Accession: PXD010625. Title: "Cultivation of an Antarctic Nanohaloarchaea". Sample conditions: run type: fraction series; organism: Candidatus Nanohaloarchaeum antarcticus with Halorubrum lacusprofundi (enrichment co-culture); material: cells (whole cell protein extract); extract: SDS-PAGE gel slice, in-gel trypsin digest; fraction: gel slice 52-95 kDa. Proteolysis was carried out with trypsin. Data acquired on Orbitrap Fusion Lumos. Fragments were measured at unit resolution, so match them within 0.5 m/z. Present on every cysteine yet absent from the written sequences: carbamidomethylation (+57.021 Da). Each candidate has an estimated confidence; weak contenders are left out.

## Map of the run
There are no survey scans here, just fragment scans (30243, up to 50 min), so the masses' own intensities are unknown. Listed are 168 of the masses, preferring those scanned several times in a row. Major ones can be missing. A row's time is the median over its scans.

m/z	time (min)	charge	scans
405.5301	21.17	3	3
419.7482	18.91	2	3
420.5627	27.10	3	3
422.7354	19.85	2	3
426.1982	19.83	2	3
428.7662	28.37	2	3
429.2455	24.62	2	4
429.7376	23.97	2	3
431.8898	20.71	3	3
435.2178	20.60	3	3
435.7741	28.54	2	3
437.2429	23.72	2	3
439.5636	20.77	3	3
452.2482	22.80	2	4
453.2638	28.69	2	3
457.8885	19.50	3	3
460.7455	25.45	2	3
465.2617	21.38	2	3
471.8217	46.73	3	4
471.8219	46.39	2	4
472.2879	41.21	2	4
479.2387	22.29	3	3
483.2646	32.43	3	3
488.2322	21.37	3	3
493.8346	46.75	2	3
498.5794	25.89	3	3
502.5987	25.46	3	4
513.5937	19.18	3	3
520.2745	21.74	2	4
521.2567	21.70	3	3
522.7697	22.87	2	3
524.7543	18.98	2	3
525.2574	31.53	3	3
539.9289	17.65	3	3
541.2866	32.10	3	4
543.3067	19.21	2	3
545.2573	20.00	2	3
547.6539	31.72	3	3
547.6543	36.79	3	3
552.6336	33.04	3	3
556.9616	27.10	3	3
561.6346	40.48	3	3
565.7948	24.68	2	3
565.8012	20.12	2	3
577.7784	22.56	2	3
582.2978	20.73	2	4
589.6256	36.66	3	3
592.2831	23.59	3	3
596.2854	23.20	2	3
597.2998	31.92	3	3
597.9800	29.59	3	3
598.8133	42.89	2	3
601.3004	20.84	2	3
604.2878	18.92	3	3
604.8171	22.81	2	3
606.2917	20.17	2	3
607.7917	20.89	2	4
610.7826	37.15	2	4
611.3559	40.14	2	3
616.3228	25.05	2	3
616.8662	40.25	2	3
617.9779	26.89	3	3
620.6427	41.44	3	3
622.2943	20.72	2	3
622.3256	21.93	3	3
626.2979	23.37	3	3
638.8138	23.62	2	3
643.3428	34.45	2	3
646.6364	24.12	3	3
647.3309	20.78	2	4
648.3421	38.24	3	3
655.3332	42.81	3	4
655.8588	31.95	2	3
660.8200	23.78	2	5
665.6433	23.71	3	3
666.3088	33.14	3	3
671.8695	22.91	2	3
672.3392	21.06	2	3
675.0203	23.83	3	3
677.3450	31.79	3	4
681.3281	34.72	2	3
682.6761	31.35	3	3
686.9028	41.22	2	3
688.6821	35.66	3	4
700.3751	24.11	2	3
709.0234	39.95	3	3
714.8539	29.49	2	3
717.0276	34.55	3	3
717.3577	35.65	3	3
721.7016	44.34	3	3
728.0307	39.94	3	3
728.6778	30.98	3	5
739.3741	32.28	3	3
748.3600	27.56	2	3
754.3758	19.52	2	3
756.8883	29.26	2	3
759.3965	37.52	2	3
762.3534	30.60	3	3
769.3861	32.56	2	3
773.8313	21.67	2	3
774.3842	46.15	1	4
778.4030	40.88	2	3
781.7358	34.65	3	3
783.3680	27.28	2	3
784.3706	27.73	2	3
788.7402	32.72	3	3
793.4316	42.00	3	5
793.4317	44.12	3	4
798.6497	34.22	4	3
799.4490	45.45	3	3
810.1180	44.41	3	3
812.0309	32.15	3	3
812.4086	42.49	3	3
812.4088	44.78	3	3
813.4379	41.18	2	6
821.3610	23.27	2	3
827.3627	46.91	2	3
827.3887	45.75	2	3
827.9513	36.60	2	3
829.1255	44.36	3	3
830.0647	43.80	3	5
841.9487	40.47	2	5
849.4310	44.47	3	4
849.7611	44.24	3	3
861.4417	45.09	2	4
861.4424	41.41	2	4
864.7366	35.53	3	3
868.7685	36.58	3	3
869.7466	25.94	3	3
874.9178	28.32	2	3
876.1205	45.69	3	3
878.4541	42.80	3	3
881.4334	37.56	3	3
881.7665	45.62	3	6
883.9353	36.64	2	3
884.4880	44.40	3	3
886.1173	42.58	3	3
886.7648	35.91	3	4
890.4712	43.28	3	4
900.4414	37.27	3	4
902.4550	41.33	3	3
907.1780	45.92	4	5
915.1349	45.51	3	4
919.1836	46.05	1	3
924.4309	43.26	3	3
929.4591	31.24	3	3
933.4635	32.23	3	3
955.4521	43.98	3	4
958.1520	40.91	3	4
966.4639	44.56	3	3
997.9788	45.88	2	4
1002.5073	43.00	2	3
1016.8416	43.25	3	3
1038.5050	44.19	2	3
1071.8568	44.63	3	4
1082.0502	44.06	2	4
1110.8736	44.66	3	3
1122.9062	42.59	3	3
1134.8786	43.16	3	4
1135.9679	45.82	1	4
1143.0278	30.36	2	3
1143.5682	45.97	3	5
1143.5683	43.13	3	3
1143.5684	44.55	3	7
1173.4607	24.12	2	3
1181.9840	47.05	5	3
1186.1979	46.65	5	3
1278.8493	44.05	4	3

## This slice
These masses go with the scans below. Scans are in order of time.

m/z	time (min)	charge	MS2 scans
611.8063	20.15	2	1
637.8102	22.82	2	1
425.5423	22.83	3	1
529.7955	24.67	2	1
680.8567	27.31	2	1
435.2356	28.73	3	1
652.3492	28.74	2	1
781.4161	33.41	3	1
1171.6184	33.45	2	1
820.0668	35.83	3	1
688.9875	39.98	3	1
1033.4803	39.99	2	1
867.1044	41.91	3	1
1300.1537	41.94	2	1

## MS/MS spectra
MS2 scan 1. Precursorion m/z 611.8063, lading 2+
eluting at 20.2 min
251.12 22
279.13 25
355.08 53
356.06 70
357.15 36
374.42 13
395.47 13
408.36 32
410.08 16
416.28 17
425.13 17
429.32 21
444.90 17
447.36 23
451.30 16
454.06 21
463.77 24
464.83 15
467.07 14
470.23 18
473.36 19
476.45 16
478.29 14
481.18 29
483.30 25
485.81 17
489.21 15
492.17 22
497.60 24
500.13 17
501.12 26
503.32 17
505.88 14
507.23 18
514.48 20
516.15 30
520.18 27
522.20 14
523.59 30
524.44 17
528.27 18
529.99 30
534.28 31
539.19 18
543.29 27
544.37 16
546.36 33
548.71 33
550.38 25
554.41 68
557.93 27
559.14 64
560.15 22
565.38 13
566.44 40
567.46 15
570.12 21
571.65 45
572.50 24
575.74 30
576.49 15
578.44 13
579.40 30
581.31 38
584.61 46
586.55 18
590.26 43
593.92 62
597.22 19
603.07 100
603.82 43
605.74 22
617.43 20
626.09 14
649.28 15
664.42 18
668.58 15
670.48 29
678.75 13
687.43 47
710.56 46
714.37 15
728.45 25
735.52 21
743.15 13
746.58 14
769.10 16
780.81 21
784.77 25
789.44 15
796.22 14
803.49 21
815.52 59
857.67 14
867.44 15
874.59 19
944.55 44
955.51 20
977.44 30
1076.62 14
Likeliest peptide: DYEKQANQVK
Confidence: firm, 98%
Interpreted peaks: 251.12 a2 | 279.13 b2 | 374.42 y3 | 408.36 y7(2+) or b3 | 554.41 y9(2+) | 603.07 precursor-18(2+) | 664.42 b5 | 687.43 y6 | 815.52 y7 | 944.55 y8 | 977.44 b8 | 1076.62 b9

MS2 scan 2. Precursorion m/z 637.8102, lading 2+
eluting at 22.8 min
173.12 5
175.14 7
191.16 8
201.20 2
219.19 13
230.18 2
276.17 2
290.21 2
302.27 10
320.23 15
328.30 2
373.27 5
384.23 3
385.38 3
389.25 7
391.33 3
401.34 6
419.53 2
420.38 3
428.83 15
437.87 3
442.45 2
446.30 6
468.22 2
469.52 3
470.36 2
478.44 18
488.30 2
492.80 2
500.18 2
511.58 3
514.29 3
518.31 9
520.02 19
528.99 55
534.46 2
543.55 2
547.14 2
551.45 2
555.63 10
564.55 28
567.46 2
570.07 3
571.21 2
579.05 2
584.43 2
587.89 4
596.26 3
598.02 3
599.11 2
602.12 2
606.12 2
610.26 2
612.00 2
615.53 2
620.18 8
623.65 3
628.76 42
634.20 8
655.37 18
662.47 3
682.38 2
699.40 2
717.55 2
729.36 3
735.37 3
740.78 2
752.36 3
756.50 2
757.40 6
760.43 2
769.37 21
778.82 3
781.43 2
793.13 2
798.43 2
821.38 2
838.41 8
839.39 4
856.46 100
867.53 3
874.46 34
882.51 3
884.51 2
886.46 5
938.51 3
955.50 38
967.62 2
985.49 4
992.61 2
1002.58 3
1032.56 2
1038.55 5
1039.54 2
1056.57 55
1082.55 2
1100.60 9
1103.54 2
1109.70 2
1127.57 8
Likeliest peptide: FATVSNHEVDR
Confidence: firm, 99%
Interpreted peaks: 175.14 y1 | 191.16 a2 | 201.20 b2-18 | 219.19 b2 | 290.21 y2 | 302.27 b3-18 | 320.23 b3 | 389.25 y3 | 391.33 a4 | 401.34 b4-18 | 428.83 y7(2+) | 478.44 y8(2+) | 488.30 b5-18 | 518.31 y4 | 520.02 y9-18(2+) | 528.99 y9(2+) | 564.55 y10(2+) | 628.76 precursor-18(2+) | 655.37 y5 | 752.36 y6-17 | 757.40 b7 | 769.37 y6 | 838.41 y7-18 | 856.46 y7 | 886.46 b8 | 938.51 y8-17 | 955.50 y8 | 985.49 b9 | 1038.55 y9-18 | 1056.57 y9 | 1100.60 b10 | 1127.57 y10

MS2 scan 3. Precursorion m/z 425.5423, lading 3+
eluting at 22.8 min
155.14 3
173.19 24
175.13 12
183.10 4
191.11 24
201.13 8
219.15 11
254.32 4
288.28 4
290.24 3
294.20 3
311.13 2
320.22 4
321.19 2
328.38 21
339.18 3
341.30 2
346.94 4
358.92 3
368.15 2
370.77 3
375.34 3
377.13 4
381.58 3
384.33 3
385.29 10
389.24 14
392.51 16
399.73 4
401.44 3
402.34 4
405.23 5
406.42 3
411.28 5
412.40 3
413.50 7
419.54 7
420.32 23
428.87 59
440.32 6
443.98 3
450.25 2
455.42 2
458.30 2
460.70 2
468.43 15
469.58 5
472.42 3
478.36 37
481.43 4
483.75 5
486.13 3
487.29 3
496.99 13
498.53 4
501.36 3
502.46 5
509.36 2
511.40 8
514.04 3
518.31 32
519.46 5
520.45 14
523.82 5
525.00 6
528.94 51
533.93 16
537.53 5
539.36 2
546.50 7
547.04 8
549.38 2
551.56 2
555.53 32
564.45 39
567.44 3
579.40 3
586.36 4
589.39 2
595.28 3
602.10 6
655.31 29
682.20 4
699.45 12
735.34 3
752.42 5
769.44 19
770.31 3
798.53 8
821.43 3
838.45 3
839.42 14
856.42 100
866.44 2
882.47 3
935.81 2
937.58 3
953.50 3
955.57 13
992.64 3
Same neutral mass as scan 2, at another charge and at about the same time. Shared peaks include scan 2's y5, y6, y7, y7(2+), y8, y8(2+), y9(2+) and y10(2+).
Likeliest peptide: FATVSNHEVDR
Confidence: firm, 99%
Interpreted peaks: 175.13 y1 | 191.11 a2 | 201.13 b2-18 | 219.15 b2 | 290.24 y2 | 320.22 b3 | 328.38 y5(2+) | 385.29 y6(2+) | 389.24 y3 | 428.87 y7(2+) | 478.36 y8(2+) | 518.31 y4 | 519.46 y4 13C | 528.94 y9(2+) | 555.53 y10-18(2+) | 564.45 y10(2+) | 655.31 y5 | 769.44 y6 | 770.31 y6 13C | 839.42 y7-17 | 856.42 y7 | 955.57 y8

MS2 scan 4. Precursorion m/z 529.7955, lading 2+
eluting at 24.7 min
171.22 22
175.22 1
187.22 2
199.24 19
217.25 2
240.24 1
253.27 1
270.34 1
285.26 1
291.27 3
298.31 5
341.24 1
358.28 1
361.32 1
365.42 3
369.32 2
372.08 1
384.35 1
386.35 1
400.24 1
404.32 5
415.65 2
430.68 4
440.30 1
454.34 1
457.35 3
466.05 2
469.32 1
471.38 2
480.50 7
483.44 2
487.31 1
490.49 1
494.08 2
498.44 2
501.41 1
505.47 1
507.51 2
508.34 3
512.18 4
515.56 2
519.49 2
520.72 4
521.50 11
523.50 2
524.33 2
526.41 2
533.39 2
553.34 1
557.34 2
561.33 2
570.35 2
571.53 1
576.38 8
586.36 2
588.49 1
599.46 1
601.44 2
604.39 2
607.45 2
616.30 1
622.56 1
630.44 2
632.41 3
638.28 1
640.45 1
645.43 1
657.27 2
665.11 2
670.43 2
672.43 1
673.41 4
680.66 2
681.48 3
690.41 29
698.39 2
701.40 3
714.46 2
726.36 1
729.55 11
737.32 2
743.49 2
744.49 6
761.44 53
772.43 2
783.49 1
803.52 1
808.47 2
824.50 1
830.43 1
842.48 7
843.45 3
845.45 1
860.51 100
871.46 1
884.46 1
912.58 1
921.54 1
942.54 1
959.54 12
Likeliest peptide: VVVANGDLSGK
Confidence: firm, 99%
Interpreted peaks: 171.22 a2 | 187.22 y2-17 | 199.24 b2 | 291.27 y3 | 298.31 b3 | 404.32 y4 | 480.50 y10(2+) | 576.38 y6 | 673.41 y7-17 | 690.41 y7 | 744.49 y8-17 | 761.44 y8 | 842.48 y9-18 | 860.51 y9 | 959.54 y10

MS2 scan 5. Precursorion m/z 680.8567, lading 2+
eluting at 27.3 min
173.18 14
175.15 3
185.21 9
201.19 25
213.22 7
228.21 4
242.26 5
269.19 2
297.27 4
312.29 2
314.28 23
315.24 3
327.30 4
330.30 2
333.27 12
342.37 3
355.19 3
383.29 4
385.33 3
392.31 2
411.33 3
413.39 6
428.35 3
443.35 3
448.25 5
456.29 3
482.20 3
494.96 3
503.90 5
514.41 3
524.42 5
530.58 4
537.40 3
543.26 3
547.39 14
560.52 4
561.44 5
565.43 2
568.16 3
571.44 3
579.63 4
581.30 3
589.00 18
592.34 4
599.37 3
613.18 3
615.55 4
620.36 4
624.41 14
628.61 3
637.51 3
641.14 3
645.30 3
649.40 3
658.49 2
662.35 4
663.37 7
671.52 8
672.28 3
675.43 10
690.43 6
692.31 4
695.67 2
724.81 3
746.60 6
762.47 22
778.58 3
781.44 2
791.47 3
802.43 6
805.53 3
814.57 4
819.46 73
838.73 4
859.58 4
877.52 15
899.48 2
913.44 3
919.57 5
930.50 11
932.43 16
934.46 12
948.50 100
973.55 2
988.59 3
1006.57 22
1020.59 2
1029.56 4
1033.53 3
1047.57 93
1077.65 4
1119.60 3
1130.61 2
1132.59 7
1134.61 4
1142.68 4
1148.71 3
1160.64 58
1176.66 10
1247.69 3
Likeliest peptide: TVIVEGSNLDGTR
Confidence: firm, 99%
Interpreted peaks: 173.18 a2 | 175.15 y1 | 201.19 b2 | 314.28 b3 | 333.27 y3 | 385.33 a4 | 413.39 b4 | 448.25 y4 | 514.41 a5 | 561.44 y5 | 571.44 a6 | 599.37 b6 | 675.43 y6 | 762.47 y7 | 802.43 y8-17 | 819.46 y8 | 930.50 y9-18 | 948.50 y9 | 1029.56 y10-18 | 1047.57 y10 | 1142.68 y11-18 | 1160.64 y11

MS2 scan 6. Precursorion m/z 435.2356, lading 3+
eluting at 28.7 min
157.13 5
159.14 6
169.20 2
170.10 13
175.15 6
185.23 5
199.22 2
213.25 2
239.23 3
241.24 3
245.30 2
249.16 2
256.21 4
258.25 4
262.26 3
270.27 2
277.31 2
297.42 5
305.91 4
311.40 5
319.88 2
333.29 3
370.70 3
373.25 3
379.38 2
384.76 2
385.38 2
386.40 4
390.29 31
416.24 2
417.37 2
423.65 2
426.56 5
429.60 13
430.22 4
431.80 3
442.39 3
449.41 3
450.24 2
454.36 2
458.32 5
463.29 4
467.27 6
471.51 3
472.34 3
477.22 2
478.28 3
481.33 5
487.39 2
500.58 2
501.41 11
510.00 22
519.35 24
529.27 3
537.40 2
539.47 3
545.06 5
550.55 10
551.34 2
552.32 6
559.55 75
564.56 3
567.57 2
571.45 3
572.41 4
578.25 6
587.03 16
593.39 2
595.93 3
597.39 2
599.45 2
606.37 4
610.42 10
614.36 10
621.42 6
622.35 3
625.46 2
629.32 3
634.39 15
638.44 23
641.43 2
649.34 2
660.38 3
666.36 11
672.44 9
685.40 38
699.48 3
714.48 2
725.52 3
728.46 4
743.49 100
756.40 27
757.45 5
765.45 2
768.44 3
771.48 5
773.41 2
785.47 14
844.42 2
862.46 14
Likeliest peptide: WVRPVFEGASR
Confidence: firm, 99%
Interpreted peaks: 175.15 y1 | 258.25 a2 | 262.26 y2 | 333.29 y3 | 390.29 y4 | 429.60 precursor-18(3+) | 431.80 y8(2+) | 442.39 b3 | 510.00 y9(2+) | 519.35 y5 | 550.55 y10-18(2+) | 559.55 y10(2+) | 638.44 b5 | 666.36 y6 | 765.45 y7 | 785.47 b6 | 862.46 y8

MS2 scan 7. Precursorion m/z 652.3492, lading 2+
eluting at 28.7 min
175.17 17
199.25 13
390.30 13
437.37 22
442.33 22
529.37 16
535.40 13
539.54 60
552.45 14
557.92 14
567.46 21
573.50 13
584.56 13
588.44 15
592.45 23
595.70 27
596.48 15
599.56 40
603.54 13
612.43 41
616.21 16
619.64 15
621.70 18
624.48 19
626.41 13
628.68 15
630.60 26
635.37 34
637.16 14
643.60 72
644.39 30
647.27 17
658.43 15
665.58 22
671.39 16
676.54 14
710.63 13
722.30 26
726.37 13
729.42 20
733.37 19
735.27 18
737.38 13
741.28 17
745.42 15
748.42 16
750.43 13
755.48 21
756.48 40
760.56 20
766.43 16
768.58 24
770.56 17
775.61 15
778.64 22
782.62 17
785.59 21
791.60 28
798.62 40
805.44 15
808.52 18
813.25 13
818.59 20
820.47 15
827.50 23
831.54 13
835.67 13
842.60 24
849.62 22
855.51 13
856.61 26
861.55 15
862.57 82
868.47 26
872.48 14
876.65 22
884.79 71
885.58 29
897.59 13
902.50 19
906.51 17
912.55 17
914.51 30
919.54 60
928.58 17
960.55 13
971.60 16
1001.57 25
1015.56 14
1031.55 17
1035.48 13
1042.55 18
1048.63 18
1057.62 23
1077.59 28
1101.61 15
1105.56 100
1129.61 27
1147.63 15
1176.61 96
Same neutral mass as scan 6, at another charge and at about the same time. Recurring here: scan 6's b3, b6, y1, y4 and y8.
Likeliest peptide: WVRPVFEGASR
Confidence: good, 95%
Interpreted peaks: 175.17 y1 | 390.30 y4 | 442.33 b3 | 539.54 b4 | 643.60 precursor-18(2+) | 785.59 b6 | 862.57 y8 | 897.59 b7-17 | 914.51 b7 | 971.60 b8 | 1042.55 b9 | 1129.61 b10

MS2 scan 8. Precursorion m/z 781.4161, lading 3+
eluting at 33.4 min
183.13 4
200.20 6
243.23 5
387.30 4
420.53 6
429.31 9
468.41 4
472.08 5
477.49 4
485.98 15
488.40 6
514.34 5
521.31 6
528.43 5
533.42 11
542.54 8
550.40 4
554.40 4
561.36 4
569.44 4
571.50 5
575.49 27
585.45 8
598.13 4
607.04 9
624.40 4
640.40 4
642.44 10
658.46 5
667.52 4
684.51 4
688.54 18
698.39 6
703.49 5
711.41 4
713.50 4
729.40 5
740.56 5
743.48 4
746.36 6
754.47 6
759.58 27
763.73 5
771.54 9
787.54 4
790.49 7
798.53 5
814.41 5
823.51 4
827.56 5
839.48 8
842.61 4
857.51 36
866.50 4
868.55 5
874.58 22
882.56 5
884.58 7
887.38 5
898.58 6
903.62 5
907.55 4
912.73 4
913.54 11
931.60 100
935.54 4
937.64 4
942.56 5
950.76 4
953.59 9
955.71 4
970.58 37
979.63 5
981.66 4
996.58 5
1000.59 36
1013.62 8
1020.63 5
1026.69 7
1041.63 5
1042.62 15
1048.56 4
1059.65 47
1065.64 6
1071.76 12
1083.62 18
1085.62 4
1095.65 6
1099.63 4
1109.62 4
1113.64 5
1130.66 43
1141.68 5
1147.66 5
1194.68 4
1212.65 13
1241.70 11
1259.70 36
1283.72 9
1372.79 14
Likeliest peptide: AQGEKQSQILEAQGDAISTVLR
Confidence: firm, 99%
Interpreted peaks: 183.13 b2-17 | 200.20 b2 | 387.30 y3 | 429.31 b8(2+) | 485.98 b9(2+) | 488.40 y4 | 514.34 b5 | 542.54 b10(2+) | 575.49 y5 | 607.04 b11(2+) | 624.40 b6-18 | 642.44 b6 or b12(2+) | 688.54 y6 | 711.41 b7-18 | 729.40 b7 | 743.48 y14(2+) | 759.58 y7 | 839.48 b8-18 | 857.51 b8 | 874.58 y8 | 884.58 b17(2+) | 913.54 y9-18 | 931.60 y9 | 953.59 b9-17 | 970.58 b9 | 1041.63 y10-18 | 1042.62 y10-17 | 1059.65 y10 | 1065.64 b10-18 | 1083.62 b10 | 1130.66 y11 | 1194.68 b11-18 | 1212.65 b11 | 1241.70 y12-18 | 1259.70 y12 | 1283.72 b12 | 1372.79 y13

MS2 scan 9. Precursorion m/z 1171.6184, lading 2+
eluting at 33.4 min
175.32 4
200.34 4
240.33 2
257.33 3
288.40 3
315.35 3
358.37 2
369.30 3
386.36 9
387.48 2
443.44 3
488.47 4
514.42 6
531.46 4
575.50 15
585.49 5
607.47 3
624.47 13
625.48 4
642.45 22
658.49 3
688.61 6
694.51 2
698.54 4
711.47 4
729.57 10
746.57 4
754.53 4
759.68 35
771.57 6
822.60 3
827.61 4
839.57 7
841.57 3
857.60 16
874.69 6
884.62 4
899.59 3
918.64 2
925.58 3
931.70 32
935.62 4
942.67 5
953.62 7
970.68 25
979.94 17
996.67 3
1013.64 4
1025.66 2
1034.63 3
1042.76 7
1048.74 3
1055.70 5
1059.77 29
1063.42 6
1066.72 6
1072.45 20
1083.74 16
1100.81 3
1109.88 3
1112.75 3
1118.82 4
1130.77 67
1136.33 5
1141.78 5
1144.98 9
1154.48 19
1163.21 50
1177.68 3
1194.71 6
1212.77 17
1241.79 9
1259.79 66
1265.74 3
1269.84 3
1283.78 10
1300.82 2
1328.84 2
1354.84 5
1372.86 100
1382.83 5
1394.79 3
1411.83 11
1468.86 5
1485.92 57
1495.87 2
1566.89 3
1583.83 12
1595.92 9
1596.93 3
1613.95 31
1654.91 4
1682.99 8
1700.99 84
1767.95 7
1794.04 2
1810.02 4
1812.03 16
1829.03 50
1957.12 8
Same neutral mass as scan 8, at another charge and at about the same time. Recurring here: that scan's y6, y7, y8, y9, y10, y11, y12 and y13.
Likeliest peptide: AQGEKQSQILEAQGDAISTVLR
Confidence: firm, 99%
Interpreted peaks: 175.32 y1 | 200.34 b2 | 240.33 b3-17 | 257.33 b3 | 288.40 y2 | 358.37 a4 | 369.30 b4-17 | 386.36 b4 | 488.47 y4 | 514.42 b5 | 575.50 y5 | 624.47 b6-18 | 642.45 b6 | 688.61 y6 | 711.47 b7-18 | 729.57 b7 | 759.68 y7 | 839.57 b8-18 | 857.60 b8 or y8-17 | 874.69 y8 | 931.70 y9 | 942.67 a9 | 953.62 b9-17 | 970.68 b9 | 1042.76 y10-17 | 1055.70 a10 | 1059.77 y10 | 1066.72 b10-17 | 1072.45 y20(2+) | 1083.74 b10 | 1112.75 y11-18 | 1130.77 y11 | 1136.33 y21(2+) | 1194.71 b11-18 | 1212.77 b11 | 1241.79 y12-18 | 1259.79 y12 | 1265.74 b12-18 | 1283.78 b12 | 1354.84 y13-18 | 1372.86 y13 | 1394.79 b13-17 | 1411.83 b13 | 1468.86 b14 | 1485.92 y14 | 1566.89 b15-17 | 1583.83 b15 | 1595.92 y15-18 | 1613.95 y15 | 1654.91 b16 | 1682.99 y16-18 | 1700.99 y16 | 1767.95 b17 | 1812.03 y17-17 | 1829.03 y17 | 1957.12 y18

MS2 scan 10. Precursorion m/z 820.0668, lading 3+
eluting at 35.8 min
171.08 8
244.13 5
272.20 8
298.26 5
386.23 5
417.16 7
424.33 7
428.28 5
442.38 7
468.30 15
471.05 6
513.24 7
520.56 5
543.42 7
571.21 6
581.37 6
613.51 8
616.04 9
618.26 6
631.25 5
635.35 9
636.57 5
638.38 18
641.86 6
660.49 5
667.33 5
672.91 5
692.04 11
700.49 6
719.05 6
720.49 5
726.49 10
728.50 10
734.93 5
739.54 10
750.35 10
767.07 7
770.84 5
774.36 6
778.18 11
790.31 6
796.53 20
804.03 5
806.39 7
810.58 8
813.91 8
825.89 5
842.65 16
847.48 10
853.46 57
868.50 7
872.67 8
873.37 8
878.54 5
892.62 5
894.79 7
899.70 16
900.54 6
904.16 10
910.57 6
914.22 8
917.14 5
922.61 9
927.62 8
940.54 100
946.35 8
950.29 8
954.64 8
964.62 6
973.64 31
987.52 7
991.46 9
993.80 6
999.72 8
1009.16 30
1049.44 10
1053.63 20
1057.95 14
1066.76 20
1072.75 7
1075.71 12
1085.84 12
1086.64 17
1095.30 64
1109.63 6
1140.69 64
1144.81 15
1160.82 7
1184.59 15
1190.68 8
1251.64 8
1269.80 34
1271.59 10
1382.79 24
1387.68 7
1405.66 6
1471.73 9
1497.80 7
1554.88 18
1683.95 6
Likeliest peptide: GLVGDAFDEGDLESLSGGTGIGHVR
Confidence: firm, 99%
Interpreted peaks: 171.08 b2 | 442.38 b5 | 468.30 y4 | 513.24 b6 | 581.37 y5 | 635.35 y13(2+) | 638.38 y6 | 692.04 y14(2+) | 739.54 y7 | 778.18 y16(2+) | 796.53 y8 | 842.65 y17(2+) | 853.46 y9 | 922.61 y10-18 | 940.54 y10 | 973.64 y19(2+) | 1009.16 y20(2+) | 1053.63 y11 | 1066.76 y21(2+) | 1095.30 y22(2+) | 1140.69 y12 | 1144.81 y23(2+) | 1269.80 y13 | 1382.79 y14 | 1387.68 b14-18 | 1405.66 b14 | 1497.80 y15 | 1554.88 y16 | 1683.95 y17

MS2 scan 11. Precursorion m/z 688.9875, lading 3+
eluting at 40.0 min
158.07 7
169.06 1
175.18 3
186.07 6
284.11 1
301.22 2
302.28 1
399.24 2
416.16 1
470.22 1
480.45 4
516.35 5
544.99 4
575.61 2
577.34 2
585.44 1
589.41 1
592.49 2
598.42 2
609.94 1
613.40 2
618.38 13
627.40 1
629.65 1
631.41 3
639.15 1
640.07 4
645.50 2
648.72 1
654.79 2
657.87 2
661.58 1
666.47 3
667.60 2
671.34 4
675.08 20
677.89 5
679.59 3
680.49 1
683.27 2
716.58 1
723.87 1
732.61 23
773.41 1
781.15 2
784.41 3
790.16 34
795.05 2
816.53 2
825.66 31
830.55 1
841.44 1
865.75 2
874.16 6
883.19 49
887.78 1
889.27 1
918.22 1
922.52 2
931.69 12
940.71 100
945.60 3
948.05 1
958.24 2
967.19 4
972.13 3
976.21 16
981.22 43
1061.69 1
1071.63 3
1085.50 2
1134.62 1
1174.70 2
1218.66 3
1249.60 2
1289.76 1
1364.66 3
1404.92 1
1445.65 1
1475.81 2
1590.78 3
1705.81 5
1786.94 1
Likeliest peptide: NADDADDLFETARDLIDR
Confidence: firm, 99%
Interpreted peaks: 175.18 y1 | 186.07 b2 | 516.35 y4 | 618.38 y10(2+) | 631.41 y5 | 640.07 b12(2+) | 675.08 y11(2+) | 683.27 precursor-18(3+) | 732.61 y12(2+) | 781.15 y13-18(2+) | 790.16 y13(2+) | 816.53 y14-18(2+) | 825.66 y14(2+) | 874.16 y15-18(2+) | 883.19 y15(2+) | 931.69 y16-18(2+) | 940.71 y16(2+) | 967.19 y17-18(2+) | 976.21 y17(2+) | 1071.63 y9-17 | 1218.66 y10-17

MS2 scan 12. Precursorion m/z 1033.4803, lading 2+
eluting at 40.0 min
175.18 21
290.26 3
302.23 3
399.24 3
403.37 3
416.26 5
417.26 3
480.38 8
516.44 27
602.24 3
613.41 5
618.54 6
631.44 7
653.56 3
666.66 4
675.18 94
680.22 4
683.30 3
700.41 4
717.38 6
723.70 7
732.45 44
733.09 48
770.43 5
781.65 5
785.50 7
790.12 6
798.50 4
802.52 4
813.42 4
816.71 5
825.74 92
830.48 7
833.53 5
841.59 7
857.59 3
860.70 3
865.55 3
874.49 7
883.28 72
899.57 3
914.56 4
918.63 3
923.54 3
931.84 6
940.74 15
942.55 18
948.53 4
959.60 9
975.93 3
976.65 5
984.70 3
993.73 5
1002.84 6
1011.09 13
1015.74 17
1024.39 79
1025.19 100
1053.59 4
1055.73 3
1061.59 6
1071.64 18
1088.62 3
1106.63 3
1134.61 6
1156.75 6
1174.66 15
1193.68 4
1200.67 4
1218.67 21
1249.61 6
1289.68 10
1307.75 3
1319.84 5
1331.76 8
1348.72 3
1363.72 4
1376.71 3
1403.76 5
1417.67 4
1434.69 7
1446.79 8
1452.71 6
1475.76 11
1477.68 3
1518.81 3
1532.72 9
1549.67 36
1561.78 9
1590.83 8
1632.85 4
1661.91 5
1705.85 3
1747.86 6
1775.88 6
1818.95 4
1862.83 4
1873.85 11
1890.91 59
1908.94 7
Likeliest peptide: NADDADDLFETARDLIDR as its M+1 isotope
Confidence: firm, 99%
Interpreted peaks: 175.18 y1 | 290.26 y2 | 399.24 b4-17 | 403.37 y3 | 416.26 b4 | 516.44 y4 | 602.24 b6 | 613.41 y5-18 | 618.54 y10(2+) | 631.44 y5 | 675.18 y11(2+) | 700.41 b7-17 | 717.38 b7 | 732.45 y12(2+) | 770.43 y6-17 | 790.12 y13(2+) | 813.42 b8-17 | 825.74 y14(2+) | 830.48 b8 | 841.59 y7-17 | 883.28 y15(2+) | 940.74 y16(2+) | 942.55 y8-17 | 959.60 y8 | 1024.39 precursor-18(2+) | 1071.64 y9-17 | 1088.62 y9 | 1106.63 b10 | 1218.67 y10-17 | 1331.76 y11-17 | 1348.72 y11 | 1417.67 b13-17 | 1434.69 b13 | 1446.79 y12-17 | 1532.72 b14-17 | 1549.67 b14 | 1561.78 y13-17 | 1632.85 y14-17 | 1775.88 b16 | 1873.85 b17-17 | 1890.91 b17

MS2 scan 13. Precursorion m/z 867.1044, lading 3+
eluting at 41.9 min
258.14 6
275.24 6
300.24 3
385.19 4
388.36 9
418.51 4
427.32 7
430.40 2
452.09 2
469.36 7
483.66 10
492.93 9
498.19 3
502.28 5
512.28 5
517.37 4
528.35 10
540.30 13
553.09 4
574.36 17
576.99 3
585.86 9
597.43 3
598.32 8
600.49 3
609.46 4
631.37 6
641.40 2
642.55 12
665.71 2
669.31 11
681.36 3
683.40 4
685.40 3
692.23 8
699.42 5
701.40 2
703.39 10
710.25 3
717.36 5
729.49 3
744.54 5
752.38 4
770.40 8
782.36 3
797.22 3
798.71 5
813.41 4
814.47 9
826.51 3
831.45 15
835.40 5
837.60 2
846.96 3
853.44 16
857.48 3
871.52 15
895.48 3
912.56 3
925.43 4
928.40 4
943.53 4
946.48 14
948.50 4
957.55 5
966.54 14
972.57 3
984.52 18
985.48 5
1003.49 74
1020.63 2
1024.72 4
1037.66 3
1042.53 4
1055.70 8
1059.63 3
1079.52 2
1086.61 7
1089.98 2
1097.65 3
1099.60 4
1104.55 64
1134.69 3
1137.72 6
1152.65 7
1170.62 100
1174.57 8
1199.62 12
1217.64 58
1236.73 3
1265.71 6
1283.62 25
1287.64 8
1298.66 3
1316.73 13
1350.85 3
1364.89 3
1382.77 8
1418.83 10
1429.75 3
Likeliest peptide: APEEIETTLADLVLTGDQEGEIQK
Confidence: firm, 99%
Interpreted peaks: 258.14 y2-17 | 275.24 y2 | 388.36 y3 | 492.93 b9(2+) | 517.37 y4 | 528.35 b10(2+) | 540.30 b5 | 574.36 y5 | 585.86 b11(2+) | 642.55 b12(2+) | 669.31 b6 | 685.40 y6-18 | 703.39 y6 | 752.38 b7-18 | 770.40 b7 | 813.41 y7-18 | 814.47 y7-17 | 831.45 y7 | 853.44 b8-18 | 871.52 b8 | 946.48 y8 | 984.52 b9 | 1003.49 y9 | 1055.70 b10 | 1104.55 y10 | 1170.62 b11 | 1199.62 y11-18 | 1217.64 y11 | 1265.71 b12-18 | 1283.62 b12 | 1316.73 y12 | 1382.77 b13 | 1429.75 y13

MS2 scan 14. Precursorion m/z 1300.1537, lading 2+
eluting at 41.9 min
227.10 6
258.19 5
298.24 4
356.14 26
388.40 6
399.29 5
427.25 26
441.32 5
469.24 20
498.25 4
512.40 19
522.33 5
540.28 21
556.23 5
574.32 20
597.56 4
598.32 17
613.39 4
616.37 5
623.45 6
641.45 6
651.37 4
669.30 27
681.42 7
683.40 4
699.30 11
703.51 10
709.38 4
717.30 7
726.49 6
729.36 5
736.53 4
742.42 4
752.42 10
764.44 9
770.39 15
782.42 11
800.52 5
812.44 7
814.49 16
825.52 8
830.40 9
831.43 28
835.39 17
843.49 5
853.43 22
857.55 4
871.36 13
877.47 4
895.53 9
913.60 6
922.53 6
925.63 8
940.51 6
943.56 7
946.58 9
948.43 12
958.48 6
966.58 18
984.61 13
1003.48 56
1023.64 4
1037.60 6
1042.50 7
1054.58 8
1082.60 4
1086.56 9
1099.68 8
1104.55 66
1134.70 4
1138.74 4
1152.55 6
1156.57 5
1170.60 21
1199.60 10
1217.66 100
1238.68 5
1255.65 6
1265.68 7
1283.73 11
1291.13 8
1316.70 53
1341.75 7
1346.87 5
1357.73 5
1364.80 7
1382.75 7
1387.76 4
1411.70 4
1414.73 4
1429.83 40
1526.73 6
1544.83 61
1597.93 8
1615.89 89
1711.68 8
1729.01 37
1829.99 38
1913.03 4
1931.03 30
Same neutral mass as scan 13, at another charge and at about the same time. Shared peaks include scan 13's y6, y7, y8, y9, y10, y11, y12 and y13.
Likeliest peptide: APEEIETTLADLVLTGDQEGEIQK
Confidence: firm, 99%
Interpreted peaks: 258.19 y2-17 | 298.24 b3 | 388.40 y3 | 399.29 a4 | 427.25 b4 | 512.40 a5 | 522.33 b5-18 | 540.28 b5 | 574.32 y5 | 641.45 a6 | 651.37 b6-18 | 669.30 b6 | 703.51 y6 | 742.42 a7 | 752.42 b7-18 | 770.39 b7 | 814.49 y7-17 | 831.43 y7 | 843.49 a8 | 853.43 b8-18 | 871.36 b8 | 946.58 y8 | 984.61 b9 | 1003.48 y9 | 1037.60 b10-18 | 1086.56 y10-18 | 1104.55 y10 | 1152.55 b11-18 | 1170.60 b11 | 1199.60 y11-18 | 1217.66 y11 | 1265.68 b12-18 | 1283.73 b12 | 1291.13 precursor-18(2+) | 1316.70 y12 | 1364.80 b13-18 | 1382.75 b13 | 1411.70 y13-18 | 1429.83 y13 | 1526.73 y14-18 | 1544.83 y14 | 1597.93 y15-18 | 1615.89 y15 | 1729.01 y16 | 1829.99 y17 | 1913.03 y18-18 | 1931.03 y18

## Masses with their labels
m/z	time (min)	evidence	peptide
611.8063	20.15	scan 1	DYEKQANQVK
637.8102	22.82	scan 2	FATVSNHEVDR
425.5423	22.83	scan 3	FATVSNHEVDR
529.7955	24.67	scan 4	VVVANGDLSGK
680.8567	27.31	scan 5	TVIVEGSNLDGTR
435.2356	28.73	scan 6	WVRPVFEGASR
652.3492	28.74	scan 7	WVRPVFEGASR
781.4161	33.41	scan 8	AQGEKQSQILEAQGDAISTVLR
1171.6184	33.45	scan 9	AQGEKQSQILEAQGDAISTVLR
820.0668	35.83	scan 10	GLVGDAFDEGDLESLSGGTGIGHVR
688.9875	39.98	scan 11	NADDADDLFETARDLIDR
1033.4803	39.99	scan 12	NADDADDLFETARDLIDR as its M+1 isotope
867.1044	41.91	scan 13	APEEIETTLADLVLTGDQEGEIQK
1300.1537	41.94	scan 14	APEEIETTLADLVLTGDQEGEIQK